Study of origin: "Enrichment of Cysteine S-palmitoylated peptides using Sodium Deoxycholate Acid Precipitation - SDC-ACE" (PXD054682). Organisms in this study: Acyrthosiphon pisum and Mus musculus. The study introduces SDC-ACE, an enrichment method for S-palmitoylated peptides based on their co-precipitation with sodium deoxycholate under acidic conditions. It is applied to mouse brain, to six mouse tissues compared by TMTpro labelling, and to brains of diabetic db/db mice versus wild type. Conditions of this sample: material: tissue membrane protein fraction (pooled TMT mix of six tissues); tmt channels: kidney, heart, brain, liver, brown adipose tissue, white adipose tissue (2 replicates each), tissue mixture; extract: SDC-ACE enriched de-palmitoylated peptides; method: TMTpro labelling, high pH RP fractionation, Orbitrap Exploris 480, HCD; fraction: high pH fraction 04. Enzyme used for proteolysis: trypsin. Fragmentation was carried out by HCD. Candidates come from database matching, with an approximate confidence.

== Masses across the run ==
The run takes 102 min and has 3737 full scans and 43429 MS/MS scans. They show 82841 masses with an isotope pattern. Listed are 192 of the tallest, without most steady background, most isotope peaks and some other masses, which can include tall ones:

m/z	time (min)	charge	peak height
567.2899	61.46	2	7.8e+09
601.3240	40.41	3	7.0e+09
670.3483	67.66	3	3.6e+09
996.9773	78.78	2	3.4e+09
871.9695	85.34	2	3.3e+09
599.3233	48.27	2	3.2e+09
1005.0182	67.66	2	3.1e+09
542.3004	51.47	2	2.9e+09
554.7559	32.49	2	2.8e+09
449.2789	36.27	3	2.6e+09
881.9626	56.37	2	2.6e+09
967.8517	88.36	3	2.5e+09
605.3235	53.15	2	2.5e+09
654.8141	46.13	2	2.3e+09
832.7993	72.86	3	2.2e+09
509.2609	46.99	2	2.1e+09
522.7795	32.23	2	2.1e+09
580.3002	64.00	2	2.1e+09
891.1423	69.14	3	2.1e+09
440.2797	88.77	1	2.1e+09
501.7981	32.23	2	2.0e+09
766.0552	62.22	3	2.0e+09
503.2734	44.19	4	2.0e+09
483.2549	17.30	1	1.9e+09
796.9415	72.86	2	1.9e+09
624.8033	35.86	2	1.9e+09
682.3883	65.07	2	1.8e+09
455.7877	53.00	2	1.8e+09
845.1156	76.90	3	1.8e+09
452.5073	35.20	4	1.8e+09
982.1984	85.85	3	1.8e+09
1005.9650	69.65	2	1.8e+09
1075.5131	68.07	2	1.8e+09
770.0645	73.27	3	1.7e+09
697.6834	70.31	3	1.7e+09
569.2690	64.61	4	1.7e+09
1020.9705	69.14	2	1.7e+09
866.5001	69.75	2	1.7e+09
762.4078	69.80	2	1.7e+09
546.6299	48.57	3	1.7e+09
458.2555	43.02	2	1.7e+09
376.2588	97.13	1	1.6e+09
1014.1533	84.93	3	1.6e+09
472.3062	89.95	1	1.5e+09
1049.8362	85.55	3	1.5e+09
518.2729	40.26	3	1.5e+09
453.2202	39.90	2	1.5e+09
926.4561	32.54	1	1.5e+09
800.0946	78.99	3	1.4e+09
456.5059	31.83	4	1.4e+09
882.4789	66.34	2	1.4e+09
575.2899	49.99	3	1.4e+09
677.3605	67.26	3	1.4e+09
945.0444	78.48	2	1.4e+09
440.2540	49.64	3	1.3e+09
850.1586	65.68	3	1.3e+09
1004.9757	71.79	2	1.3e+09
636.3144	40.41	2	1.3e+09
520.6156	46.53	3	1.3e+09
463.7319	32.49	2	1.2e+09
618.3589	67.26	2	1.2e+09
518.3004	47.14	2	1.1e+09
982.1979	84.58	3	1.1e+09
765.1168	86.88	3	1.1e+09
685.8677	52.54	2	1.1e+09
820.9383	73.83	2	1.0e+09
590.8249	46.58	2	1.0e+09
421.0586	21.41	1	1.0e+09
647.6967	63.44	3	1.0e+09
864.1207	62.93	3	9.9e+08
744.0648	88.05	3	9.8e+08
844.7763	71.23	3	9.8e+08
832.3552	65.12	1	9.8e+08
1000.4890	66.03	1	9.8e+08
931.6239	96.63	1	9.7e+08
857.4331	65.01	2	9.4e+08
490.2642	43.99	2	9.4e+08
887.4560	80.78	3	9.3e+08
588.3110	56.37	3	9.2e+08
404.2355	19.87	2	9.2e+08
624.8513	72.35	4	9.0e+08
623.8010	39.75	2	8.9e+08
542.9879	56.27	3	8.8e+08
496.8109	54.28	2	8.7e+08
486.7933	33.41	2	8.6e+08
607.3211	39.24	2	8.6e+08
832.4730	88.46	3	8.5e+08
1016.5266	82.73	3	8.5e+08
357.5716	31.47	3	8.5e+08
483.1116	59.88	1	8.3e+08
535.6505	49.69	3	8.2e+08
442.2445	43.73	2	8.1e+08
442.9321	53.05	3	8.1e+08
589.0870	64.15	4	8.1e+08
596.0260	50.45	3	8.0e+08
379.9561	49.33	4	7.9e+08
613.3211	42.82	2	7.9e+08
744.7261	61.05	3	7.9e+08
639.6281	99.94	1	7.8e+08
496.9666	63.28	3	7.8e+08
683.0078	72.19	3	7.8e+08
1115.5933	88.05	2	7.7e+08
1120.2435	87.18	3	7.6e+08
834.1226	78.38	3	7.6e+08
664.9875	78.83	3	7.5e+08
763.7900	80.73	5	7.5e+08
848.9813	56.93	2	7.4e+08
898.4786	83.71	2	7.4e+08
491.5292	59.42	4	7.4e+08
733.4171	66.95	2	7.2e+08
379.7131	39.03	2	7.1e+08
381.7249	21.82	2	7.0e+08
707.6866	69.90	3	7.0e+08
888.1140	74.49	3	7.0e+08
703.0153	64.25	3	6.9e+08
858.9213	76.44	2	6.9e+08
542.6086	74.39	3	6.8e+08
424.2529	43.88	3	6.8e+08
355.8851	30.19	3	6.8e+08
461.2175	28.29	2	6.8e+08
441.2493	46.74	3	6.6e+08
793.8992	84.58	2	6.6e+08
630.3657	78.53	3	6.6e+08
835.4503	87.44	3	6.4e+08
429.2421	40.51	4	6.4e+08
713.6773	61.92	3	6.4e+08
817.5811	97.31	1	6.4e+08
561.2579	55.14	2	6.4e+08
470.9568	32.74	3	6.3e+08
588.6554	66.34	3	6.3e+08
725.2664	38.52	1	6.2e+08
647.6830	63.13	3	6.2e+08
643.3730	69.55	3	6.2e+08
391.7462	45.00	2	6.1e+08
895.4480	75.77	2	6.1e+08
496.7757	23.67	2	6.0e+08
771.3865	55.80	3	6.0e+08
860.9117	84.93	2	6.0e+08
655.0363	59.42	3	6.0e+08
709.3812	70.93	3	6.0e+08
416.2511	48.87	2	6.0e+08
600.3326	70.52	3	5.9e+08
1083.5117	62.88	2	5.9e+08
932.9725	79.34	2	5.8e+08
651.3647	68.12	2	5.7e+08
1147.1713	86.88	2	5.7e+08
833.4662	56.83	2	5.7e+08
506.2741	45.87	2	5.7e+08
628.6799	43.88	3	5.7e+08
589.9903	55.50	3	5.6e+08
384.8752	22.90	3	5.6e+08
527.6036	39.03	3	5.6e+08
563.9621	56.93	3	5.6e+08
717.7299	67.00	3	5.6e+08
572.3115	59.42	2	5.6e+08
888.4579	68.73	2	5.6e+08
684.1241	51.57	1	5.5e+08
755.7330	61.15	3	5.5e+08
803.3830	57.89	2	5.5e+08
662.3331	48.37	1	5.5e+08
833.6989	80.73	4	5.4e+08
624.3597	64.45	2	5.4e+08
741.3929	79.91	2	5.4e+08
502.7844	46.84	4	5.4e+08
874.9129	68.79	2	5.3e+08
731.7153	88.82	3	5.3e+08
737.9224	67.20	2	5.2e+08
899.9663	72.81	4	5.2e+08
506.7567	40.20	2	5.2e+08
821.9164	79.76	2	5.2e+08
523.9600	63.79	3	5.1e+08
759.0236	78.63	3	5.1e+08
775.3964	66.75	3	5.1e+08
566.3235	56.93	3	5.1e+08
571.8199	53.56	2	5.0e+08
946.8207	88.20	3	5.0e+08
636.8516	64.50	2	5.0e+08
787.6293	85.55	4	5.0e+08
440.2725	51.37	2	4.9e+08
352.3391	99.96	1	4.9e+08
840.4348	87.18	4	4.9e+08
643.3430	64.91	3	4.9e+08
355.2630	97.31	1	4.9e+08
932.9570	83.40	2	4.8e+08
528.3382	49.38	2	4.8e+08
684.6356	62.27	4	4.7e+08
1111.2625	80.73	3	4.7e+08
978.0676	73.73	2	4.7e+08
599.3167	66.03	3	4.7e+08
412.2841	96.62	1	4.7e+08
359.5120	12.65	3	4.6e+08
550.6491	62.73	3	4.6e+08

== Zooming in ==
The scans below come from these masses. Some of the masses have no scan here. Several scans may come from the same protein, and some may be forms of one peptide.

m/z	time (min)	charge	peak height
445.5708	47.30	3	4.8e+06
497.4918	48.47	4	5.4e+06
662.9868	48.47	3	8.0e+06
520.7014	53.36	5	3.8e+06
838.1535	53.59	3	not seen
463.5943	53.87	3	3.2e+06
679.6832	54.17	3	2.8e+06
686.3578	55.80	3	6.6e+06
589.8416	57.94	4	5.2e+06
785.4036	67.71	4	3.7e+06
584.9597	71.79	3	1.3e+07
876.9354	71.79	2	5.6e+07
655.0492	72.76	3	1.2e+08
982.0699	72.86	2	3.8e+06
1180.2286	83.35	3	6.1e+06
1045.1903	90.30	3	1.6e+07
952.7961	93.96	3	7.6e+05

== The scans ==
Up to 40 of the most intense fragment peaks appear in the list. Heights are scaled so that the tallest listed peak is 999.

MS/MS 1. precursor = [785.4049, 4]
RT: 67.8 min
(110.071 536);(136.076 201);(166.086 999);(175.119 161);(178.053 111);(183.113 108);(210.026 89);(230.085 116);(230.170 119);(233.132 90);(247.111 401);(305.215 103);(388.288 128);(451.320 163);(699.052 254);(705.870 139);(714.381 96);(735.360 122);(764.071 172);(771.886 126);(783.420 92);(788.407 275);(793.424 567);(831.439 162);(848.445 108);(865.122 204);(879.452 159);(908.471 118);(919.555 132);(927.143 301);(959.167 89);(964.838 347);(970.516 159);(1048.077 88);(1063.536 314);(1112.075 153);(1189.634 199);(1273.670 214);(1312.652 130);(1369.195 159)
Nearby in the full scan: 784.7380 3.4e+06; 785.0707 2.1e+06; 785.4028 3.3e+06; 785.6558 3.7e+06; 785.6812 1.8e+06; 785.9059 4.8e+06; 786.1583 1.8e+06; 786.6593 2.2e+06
Best match: VM[+15.9949]LGETNPADSK[+304.2071]PGTIRGDFC[+57.0215]IQVGR
Posterior probability: 90%
Fragment ions:
| m/z | ion |
|---|---|
| 175.12 | y1 |
| 183.11 | b2-CH4SO |
| 247.11 | b2 |
| 305.22 | cleaved tag |
| 699.05 | y16^3 |
| 788.41 | y14^2 |
| 793.42 | y19^3 |
| 831.44 | y20^3 |
| 865.12 | y21^3 |
| 879.45 | y7 |
| 927.14 | y23^3 |
| 964.84 | y24^3 |
| 1048.08 | y16^2 |
| 1189.63 | y19^2 |

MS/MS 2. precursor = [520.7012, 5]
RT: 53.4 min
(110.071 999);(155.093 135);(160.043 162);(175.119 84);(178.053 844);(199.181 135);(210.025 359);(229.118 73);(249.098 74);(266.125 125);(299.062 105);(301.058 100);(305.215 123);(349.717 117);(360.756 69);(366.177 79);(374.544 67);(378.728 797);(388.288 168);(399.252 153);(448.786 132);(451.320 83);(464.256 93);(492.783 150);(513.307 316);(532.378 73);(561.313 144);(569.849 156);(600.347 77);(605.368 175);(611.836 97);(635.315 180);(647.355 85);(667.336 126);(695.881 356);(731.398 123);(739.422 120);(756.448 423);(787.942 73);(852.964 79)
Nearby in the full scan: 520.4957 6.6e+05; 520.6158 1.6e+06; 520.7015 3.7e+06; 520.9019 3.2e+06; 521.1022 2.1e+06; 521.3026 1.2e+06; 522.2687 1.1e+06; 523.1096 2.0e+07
Best match: HQK[+304.2071]VVEIAPATHLDPQLRSR
Posterior probability: 99%
Fragment ions:
| m/z | ion |
|---|---|
| 110.07 | immonium H |
| 175.12 | y1 |
| 229.12 | VE internal |
| 249.10 | b2-NH3 |
| 266.13 | b2 |
| 305.22 | cleaved tag |
| 349.72 | b3^2 |
| 366.18 | HLD internal |
| 374.54 | y9^3 |
| 378.73 | y6^2 |
| 399.25 | b4^2 |
| 448.79 | b5^2 |
| 464.26 | y12^3 |
| 492.78 | y8^2 |
| 513.31 | b6^2 |
| 532.38 | K[+304.2071]V internal |
| 561.31 | y9^2 |
| 569.85 | b7^2 |
| 605.37 | b8^2 |
| 611.84 | y10^2 |
| 635.32 | PATHLD internal |
| 647.36 | y11^2 |
| 695.88 | y12^2 |
| 731.40 | y13^2 |
| 739.42 | y6-NH3 |
| 756.45 | y6 |
| 787.94 | y14^2 |

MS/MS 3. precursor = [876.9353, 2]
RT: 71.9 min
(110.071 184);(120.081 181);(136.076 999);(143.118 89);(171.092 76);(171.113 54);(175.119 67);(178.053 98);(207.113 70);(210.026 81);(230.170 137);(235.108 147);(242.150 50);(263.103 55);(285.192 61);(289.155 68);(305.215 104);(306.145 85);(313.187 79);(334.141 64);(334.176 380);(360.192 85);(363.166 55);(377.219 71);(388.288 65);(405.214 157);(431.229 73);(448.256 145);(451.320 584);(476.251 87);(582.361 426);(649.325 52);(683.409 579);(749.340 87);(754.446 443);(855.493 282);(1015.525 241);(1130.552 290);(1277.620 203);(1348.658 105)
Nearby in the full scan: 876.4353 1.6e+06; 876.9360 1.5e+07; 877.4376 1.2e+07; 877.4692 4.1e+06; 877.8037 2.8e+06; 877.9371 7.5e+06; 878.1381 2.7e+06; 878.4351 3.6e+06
Best match: GLYAAFDC[+57.0215]TATMK[+304.2071]
Posterior probability: 99%
Fragment ions:
| m/z | ion |
|---|---|
| 120.08 | immonium F |
| 136.08 | immonium Y |
| 143.12 | a2 |
| 171.11 | b2 |
| 207.11 | YA-CO internal |
| 235.11 | YA internal |
| 263.10 | FD internal |
| 305.22 | cleaved tag |
| 306.15 | YAA internal |
| 334.14 | AFD internal |
| 334.18 | b3 |
| 377.22 | a4 |
| 405.21 | b4 |
| 448.26 | a5 |
| 451.32 | y1 |
| 476.25 | b5 |
| 582.36 | y2 |
| 683.41 | y3 |
| 754.45 | y4 |
| 855.49 | y5 |
| 1015.53 | y6 |
| 1130.55 | y7 |
| 1277.62 | y8 |
| 1348.66 | y9 |

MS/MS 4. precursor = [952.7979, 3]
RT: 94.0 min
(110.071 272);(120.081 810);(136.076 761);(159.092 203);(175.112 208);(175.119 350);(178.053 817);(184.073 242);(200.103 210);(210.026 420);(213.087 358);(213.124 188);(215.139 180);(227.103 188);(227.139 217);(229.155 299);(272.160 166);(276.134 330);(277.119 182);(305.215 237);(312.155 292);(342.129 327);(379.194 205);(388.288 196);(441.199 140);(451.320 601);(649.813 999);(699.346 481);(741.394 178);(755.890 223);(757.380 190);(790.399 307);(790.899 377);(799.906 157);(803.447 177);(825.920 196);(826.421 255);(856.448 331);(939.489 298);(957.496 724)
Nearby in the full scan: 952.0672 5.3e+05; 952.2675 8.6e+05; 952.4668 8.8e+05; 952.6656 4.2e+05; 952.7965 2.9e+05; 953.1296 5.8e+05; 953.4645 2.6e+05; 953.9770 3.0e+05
Best match: [+304.2071]-HGEEVTPEDVLSAAMYPDVFAQF
Posterior probability: 90%
Fragment ions:
| m/z | ion |
|---|---|
| 110.07 | immonium H |
| 120.08 | immonium F |
| 136.08 | immonium Y |
| 200.10 | AQ internal |
| 213.09 | PD internal |
| 227.10 | PE internal |
| 272.16 | LSA internal |
| 276.13 | y2-H2O |
| 277.12 | y2-NH3 |
| 305.22 | cleaved tag |
| 312.16 | PDV internal |
| 342.13 | PED internal |
| 379.19 | b4^2 |
| 441.20 | PEDV internal |
| 649.81 | b9^2 |
| 699.35 | b10^2 |
| 755.89 | b11^2 |
| 757.38 | b4 |
| 790.40 | b12-H2O^2 |
| 790.90 | b12-H2O^2+i |
| 825.92 | b13-H2O^2 |
| 826.42 | b13-H2O^2+i |
| 856.45 | b5 |
| 939.49 | b6-H2O |
| 957.50 | b6 |

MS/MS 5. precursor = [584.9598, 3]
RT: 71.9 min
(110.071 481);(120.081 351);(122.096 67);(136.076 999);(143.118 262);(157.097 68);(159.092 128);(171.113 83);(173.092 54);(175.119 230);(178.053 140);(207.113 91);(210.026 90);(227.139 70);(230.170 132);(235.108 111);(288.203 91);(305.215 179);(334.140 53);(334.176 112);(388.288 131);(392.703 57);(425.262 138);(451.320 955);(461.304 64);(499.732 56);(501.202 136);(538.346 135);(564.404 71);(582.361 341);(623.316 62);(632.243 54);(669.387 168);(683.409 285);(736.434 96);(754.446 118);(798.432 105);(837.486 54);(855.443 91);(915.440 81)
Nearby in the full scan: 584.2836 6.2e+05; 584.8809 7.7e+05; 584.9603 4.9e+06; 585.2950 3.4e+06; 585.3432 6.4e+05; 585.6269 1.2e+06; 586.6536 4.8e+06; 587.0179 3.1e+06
The same neutral mass as scan 3, at another charge and at about the same time. The peaks in common include that scan's b2, b3, y1, y2, y3 and y4.
Best match: GLYAAFDC[+57.0215]TATMK[+304.2071]
Posterior probability: 99%
Fragment ions:
| m/z | ion |
|---|---|
| 120.08 | immonium F |
| 136.08 | immonium Y |
| 143.12 | a2 |
| 171.11 | b2 |
| 173.09 | TA internal |
| 207.11 | YA-CO internal |
| 235.11 | YA internal |
| 305.22 | cleaved tag |
| 334.14 | AFD internal |
| 334.18 | b3 |
| 451.32 | y1 |
| 582.36 | y2 |
| 623.32 | b6 |
| 683.41 | y3 |
| 736.43 | y4-H2O |
| 754.45 | y4 |
| 837.49 | y5-H2O |

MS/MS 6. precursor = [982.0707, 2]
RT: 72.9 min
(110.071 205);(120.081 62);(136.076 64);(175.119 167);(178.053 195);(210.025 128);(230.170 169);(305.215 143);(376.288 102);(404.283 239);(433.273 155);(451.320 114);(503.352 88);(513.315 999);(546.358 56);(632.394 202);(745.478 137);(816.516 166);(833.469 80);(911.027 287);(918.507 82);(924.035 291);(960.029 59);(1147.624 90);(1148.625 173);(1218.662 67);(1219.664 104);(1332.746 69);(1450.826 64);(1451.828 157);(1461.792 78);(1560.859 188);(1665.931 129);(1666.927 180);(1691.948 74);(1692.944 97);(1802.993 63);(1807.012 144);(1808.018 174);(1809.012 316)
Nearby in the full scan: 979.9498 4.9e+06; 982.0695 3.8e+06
Best match: [+304.2071]-VVEIAPATHLDPQLR
Posterior probability: 99%
Fragment ions:
| m/z | ion |
|---|---|
| 110.07 | immonium H |
| 175.12 | y1 |
| 305.22 | cleaved tag |
| 376.29 | a1 |
| 404.28 | b1 |
| 503.35 | b2 |
| 513.32 | y4 |
| 632.39 | b3 |
| 745.48 | b4 |
| 816.52 | b5 |
| 1147.62 | y10 |
| 1218.66 | y11 |
| 1450.83 | b11 |

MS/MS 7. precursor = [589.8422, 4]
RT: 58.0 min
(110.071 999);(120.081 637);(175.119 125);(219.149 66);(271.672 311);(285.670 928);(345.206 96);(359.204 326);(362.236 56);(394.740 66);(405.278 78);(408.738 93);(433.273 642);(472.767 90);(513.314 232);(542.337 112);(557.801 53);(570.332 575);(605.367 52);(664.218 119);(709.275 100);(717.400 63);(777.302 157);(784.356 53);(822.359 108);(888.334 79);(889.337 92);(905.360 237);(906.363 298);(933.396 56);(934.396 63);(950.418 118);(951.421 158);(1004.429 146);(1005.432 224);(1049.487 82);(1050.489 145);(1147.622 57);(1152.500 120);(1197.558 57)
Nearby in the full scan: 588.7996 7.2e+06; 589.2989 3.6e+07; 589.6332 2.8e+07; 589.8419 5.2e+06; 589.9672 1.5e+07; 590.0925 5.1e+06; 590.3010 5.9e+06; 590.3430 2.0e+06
Best match: HQK[+304.2071]VVEIAPATHLDPQLR
Posterior probability: 35%
Fragment ions:
| m/z | ion |
|---|---|
| 110.07 | immonium H |
| 175.12 | y1 |
| 513.31 | y4 |
| 605.37 | b8^2 |
| 1147.62 | y10 |

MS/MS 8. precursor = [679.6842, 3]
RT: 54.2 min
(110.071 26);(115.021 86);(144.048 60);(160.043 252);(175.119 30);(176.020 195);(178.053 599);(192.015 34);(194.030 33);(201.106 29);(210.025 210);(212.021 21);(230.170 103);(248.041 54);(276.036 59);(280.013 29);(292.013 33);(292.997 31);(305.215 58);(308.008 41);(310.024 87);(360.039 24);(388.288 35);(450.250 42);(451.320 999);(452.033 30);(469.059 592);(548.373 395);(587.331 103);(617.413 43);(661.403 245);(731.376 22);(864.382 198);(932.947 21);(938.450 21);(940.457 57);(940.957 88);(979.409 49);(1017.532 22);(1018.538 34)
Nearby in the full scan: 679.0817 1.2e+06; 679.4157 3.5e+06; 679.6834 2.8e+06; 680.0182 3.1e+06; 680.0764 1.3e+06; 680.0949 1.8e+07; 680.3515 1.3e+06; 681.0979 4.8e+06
Best match: [+304.2071]-QENIRIN[+0.9840]GC[+57.0215]AIQC[+57.0215]R
Posterior probability: 55%
Fragment ions:
| m/z | ion |
|---|---|
| 175.12 | y1 |
| 305.22 | cleaved tag |
| 587.33 | b7^2 |
| 731.38 | b10^2 |
| 864.38 | y7 |
| 979.41 | y8 |

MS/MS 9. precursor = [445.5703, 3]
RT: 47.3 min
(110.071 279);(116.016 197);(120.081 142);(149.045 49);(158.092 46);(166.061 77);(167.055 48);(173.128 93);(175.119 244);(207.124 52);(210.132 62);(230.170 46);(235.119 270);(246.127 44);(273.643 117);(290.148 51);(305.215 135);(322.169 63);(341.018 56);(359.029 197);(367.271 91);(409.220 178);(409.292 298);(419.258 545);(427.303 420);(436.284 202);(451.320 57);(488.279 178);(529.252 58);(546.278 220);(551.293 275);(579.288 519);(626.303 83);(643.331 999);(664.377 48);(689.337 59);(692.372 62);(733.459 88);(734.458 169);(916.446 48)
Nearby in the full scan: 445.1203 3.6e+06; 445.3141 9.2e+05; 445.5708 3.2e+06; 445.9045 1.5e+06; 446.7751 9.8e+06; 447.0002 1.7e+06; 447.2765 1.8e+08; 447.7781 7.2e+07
Best match: [+304.2071]-NC[+57.0215]IPHSFR
Posterior probability: 99%
Fragment ions:
| m/z | ion |
|---|---|
| 110.07 | immonium H |
| 120.08 | immonium F |
| 158.09 | y1-NH3 |
| 175.12 | y1 |
| 207.12 | PH-CO internal |
| 235.12 | PH internal |
| 273.64 | y4^2 |
| 305.22 | cleaved tag |
| 322.17 | y5^2 |
| 409.22 | y3 |
| 419.26 | b1 |
| 529.25 | y4-NH3 |
| 546.28 | y4 |
| 551.29 | a2 |
| 579.29 | b2 |
| 626.30 | y5-NH3 |
| 643.33 | y5 |
| 664.38 | a3 |
| 692.37 | b3 |
| 916.45 | y7 |

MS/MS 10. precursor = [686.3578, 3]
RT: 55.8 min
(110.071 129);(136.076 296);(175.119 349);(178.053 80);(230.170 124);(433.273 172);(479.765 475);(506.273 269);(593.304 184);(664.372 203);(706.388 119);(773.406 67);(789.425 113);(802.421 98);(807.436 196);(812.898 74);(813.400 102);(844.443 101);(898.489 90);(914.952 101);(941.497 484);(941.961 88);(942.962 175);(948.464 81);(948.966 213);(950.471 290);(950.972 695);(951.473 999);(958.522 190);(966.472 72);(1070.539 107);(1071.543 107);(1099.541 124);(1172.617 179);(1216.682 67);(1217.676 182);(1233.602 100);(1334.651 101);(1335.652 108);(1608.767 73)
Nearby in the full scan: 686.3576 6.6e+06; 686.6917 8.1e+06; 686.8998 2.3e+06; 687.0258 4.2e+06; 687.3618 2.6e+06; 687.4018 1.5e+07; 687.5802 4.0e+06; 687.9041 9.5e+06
Best match: [+304.2071]-QC[+57.0215]LTYEPAQRPSFR
Posterior probability: 99%
Fragment ions:
| m/z | ion |
|---|---|
| 136.08 | immonium Y |
| 175.12 | y1 |
| 433.27 | b1 |
| 479.77 | y8^2 |
| 506.27 | y4 |
| 593.30 | b2 |
| 706.39 | b3 |
| 773.41 | y6-NH3 |
| 789.43 | b4-H2O |
| 807.44 | b4 |
| 812.90 | y13^2 |
| 813.40 | y13^2+i |
| 844.44 | y7-NH3 |
| 941.50 | y8-NH3 |
| 958.52 | y8 |
| 1070.54 | y9-NH3 |
| 1071.54 | a6 |
| 1099.54 | b6 |
| 1233.60 | y10-NH3 |
| 1334.65 | y11-NH3 |
| 1335.65 | y11-NH3+i |

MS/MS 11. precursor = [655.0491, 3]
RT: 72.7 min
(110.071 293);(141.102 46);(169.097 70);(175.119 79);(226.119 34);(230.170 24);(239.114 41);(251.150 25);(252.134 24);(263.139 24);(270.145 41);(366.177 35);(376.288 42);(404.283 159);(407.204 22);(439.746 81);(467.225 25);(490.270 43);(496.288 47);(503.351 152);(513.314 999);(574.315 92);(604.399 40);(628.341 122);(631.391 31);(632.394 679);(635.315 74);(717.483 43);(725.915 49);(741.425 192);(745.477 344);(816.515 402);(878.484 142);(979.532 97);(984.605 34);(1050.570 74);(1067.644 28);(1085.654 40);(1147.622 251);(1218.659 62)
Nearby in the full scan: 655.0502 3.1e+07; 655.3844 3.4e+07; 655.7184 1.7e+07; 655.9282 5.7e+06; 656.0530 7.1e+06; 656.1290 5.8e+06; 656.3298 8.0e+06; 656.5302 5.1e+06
Same neutral mass as scan 6, in a different charge state and at about the same time. Shared peaks include scan 6's b2, b3, b4, b5, y1, y4, y10 and y11.
Best match: [+304.2071]-VVEIAPATHLDPQLR
Posterior probability: 99%
Fragment ions:
| m/z | ion |
|---|---|
| 110.07 | immonium H |
| 141.10 | AP-CO internal |
| 169.10 | AP internal |
| 175.12 | y1 |
| 226.12 | PQ internal |
| 239.11 | TH internal |
| 251.15 | HL internal |
| 252.13 | PAT-H2O internal |
| 270.15 | PAT internal |
| 366.18 | HLD internal |
| 376.29 | a1 |
| 404.28 | b1 |
| 407.20 | PATH internal |
| 439.75 | y7^2 |
| 467.23 | THLD internal |
| 490.27 | y8^2 |
| 496.29 | y4-NH3 |
| 503.35 | b2 |
| 513.31 | y4 |
| 574.32 | y10^2 |
| 604.40 | a3 |
| 628.34 | y5 |
| 632.39 | b3 |
| 635.32 | PATHLD internal |
| 717.48 | a4 |
| 725.92 | b11^2 |
| 741.43 | y6 |
| 745.48 | b4 |
| 816.52 | b5 |
| 878.48 | y7 |
| 979.53 | y8 |
| 984.61 | b7 |
| 1050.57 | y9 |
| 1067.64 | b8-H2O |
| 1085.65 | b8 |
| 1147.62 | y10 |
| 1218.66 | y11 |

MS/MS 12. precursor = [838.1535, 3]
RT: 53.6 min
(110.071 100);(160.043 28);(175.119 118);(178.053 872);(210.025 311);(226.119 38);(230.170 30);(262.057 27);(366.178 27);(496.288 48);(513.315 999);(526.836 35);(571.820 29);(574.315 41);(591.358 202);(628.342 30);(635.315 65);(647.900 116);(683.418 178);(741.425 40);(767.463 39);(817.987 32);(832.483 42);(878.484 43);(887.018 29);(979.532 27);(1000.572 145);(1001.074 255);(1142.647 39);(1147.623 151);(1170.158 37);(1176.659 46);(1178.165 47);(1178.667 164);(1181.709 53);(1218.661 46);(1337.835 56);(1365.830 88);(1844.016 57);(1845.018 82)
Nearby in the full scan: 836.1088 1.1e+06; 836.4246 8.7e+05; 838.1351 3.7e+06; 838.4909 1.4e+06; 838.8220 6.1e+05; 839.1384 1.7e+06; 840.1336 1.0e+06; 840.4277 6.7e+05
Against scan 6, this peptide measures about 549.31 Da heavier. Recurring here: scan 6's y1, y4, y10 and y11. Moved by the same mass: scan 6's b3 to 1181.71 (b7 here), b5 to 1365.83 (b9 here).
Best match: RHQK[+304.2071]VVEIAPATHLDPQLR
Posterior probability: 99%
Fragment ions:
| m/z | ion |
|---|---|
| 110.07 | immonium H |
| 175.12 | y1 |
| 226.12 | PQ internal |
| 366.18 | HLD internal |
| 496.29 | y4-NH3 |
| 513.32 | y4 |
| 526.84 | b6^2 |
| 574.32 | y10^2 |
| 591.36 | b7^2 |
| 628.34 | y5 |
| 635.32 | PATHLD internal |
| 647.90 | b8^2 |
| 683.42 | b9^2 |
| 741.43 | y6 |
| 767.46 | b11^2 |
| 817.99 | b12^2 |
| 832.48 | precursor-NH3^3 |
| 878.48 | y7 |
| 979.53 | y8 |
| 1000.57 | b15^2 |
| 1001.07 | b15^2+i |
| 1147.62 | y10 |
| 1170.16 | y18-NH3^2 |
| 1178.67 | y18^2 |
| 1181.71 | b7 |
| 1218.66 | y11 |
| 1337.84 | a9 |
| 1365.83 | b9 |

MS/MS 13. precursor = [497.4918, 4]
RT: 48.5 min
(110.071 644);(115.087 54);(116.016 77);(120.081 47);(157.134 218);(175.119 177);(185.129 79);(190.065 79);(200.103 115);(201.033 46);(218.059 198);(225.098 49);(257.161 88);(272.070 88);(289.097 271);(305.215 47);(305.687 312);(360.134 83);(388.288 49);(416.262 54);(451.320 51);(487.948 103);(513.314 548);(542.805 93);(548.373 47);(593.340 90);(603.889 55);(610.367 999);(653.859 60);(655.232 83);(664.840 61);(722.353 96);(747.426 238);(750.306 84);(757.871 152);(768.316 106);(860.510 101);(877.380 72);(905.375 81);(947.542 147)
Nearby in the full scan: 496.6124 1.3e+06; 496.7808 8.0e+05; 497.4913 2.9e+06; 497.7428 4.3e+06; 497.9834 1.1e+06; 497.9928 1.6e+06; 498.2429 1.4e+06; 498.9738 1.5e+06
Best match: C[+57.0215]GAALADEDHSLHPPLQR
Posterior probability: 99%
Fragment ions:
| m/z | ion |
|---|---|
| 110.07 | immonium H |
| 157.13 | AL-CO internal |
| 175.12 | y1 |
| 185.13 | AL internal |
| 190.07 | a2 |
| 200.10 | GAA internal |
| 218.06 | b2 |
| 225.10 | HS internal |
| 257.16 | y4^2 |
| 289.10 | b3 |
| 305.69 | y5^2 |
| 360.13 | b4 |
| 416.26 | y3 |
| 513.31 | y4 |
| 542.81 | y9^2 |
| 593.34 | y5-NH3 |
| 610.37 | y5 |
| 664.84 | y11^2 |
| 722.35 | y12^2 |
| 747.43 | y6 |
| 757.87 | y13^2 |
| 860.51 | y7 |
| 947.54 | y8 |

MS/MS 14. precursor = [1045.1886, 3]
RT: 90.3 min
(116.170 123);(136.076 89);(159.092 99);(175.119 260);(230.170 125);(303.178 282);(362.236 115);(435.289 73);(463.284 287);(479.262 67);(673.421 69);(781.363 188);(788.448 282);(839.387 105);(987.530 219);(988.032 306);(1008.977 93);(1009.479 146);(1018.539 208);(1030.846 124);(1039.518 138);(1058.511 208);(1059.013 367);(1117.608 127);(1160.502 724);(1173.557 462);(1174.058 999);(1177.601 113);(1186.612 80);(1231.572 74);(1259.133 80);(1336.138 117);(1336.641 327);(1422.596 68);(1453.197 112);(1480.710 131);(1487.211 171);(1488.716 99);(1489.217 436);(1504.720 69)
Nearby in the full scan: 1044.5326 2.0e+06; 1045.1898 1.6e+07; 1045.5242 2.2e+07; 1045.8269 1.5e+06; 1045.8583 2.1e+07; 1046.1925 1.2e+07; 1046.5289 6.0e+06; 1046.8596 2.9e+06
Best match: [+304.2071]-GTPLDTEVPLERVFDYSEYWEGAR
Posterior probability: 99%
Fragment ions:
| m/z | ion |
|---|---|
| 136.08 | immonium Y |
| 159.09 | immonium W |
| 175.12 | y1 |
| 303.18 | y3 |
| 362.24 | b1 |
| 435.29 | a2 |
| 463.28 | b2 |
| 673.42 | b4 |
| 781.36 | y6 |
| 788.45 | b5 |
| 839.39 | y13^2 |
| 987.53 | b15^2 |
| 988.03 | b15^2+i |
| 1008.98 | y16^2 |
| 1009.48 | y16^2+i |
| 1018.54 | b7 |
| 1039.52 | precursor-NH3^3 |
| 1058.51 | y17^2 |
| 1059.01 | y17^2+i |
| 1117.61 | b8 |
| 1160.50 | y9 |
| 1173.56 | y19^2 |
| 1174.06 | y19^2+i |
| 1336.14 | y22^2 |
| 1336.64 | y22^2+i |
| 1422.60 | y11 |

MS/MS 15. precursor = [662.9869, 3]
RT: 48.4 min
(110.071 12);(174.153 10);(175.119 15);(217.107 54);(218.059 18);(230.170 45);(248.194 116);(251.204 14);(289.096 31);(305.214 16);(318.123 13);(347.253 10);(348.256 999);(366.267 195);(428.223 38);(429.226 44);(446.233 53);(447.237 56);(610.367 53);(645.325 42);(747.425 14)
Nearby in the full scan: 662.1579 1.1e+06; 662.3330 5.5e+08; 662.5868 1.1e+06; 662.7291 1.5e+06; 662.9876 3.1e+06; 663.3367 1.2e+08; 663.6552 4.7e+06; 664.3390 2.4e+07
The same neutral mass as scan 13, at another charge and at about the same time. Recurring here: scan 13's b2, b3, y1, y5 and y6.
Best match: C[+57.0215]GAALADEDHSLHPPLQR
Posterior probability: 90%
Fragment ions:
| m/z | ion |
|---|---|
| 110.07 | immonium H |
| 175.12 | y1 |
| 218.06 | b2 |
| 289.10 | b3 |
| 610.37 | y5 |
| 747.43 | y6 |

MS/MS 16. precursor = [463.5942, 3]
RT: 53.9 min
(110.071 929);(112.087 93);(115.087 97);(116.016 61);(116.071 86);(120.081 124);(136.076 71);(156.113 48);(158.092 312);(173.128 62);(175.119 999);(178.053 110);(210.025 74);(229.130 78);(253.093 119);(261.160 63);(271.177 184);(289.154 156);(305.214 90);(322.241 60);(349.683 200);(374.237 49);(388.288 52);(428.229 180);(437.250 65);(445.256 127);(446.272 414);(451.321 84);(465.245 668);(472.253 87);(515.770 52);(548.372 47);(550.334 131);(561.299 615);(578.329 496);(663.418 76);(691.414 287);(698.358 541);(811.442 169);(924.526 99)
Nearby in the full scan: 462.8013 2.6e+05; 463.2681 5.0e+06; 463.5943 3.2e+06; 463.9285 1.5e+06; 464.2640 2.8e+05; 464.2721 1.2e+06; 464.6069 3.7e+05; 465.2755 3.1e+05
Best match: [+304.2071]-C[+57.0215]LLHDSIAR
Posterior probability: 99%
Fragment ions:
| m/z | ion |
|---|---|
| 110.07 | immonium H |
| 112.09 | immonium R-NH3 |
| 158.09 | y1-NH3 |
| 175.12 | y1 |
| 229.13 | y2-NH3 |
| 253.09 | HD internal |
| 305.21 | cleaved tag |
| 349.68 | y6^2 |
| 437.25 | a1 |
| 446.27 | y4 |
| 465.25 | b1 |
| 472.25 | b5^2 |
| 515.77 | b6^2 |
| 550.33 | a2 |
| 561.30 | y5 |
| 578.33 | b2 |
| 663.42 | a3 |
| 691.41 | b3 |
| 698.36 | y6 |
| 811.44 | y7 |
| 924.53 | y8 |

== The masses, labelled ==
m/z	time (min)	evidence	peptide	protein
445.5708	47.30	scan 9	[+304.2071]-NC[+57.0215]IPHSFR	Tyk2
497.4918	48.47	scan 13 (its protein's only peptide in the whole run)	C[+57.0215]GAALADEDHSLHPPLQR	Wdfy3 (rests on one peptide)
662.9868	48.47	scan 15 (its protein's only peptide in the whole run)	C[+57.0215]GAALADEDHSLHPPLQR	Wdfy3 (rests on one peptide)
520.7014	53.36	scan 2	HQK[+304.2071]VVEIAPATHLDPQLRSR	Pc
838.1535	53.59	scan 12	RHQK[+304.2071]VVEIAPATHLDPQLR	Pc
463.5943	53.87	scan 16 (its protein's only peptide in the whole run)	[+304.2071]-C[+57.0215]LLHDSIAR	Gtf3c4 (rests on one peptide)
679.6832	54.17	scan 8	[+304.2071]-QENIRIN[+0.9840]GC[+57.0215]AIQC[+57.0215]R (uncertain)	Pc, if the peptide is right
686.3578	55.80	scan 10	[+304.2071]-QC[+57.0215]LTYEPAQRPSFR	Tyk2
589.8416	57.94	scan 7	HQK[+304.2071]VVEIAPATHLDPQLR (only a guess)	Pc, if the peptide is right
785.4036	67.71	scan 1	VM[+15.9949]LGETNPADSK[+304.2071]PGTIRGDFC[+57.0215]IQVGR	Nme1 (or a close relative)
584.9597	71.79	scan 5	GLYAAFDC[+57.0215]TATMK[+304.2071]	Pc
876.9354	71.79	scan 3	GLYAAFDC[+57.0215]TATMK[+304.2071]	Pc
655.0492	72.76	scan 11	[+304.2071]-VVEIAPATHLDPQLR	Pc
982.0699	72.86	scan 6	[+304.2071]-VVEIAPATHLDPQLR	Pc
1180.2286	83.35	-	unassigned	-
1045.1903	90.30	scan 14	[+304.2071]-GTPLDTEVPLERVFDYSEYWEGAR	Pc
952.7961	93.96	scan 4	[+304.2071]-HGEEVTPEDVLSAAMYPDVFAQF	Pc

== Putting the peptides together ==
- Scans 2, 3, 4, 5, 6, 11, 12 and 14: 6 peptides of Pyruvate carboxylase, mitochondrial (Pc, Q05920). These scans cover residues 270-290, 819-855 and 998-1020 of its 1178 residues. Scans 7 and 8 may belong here too.
- Scans 9 and 10: 2 peptides of Non-receptor tyrosine-protein kinase TYK2 (Tyk2, Q9R117). These scans cover residues 216-223 and 844-857 of its 1184 residues.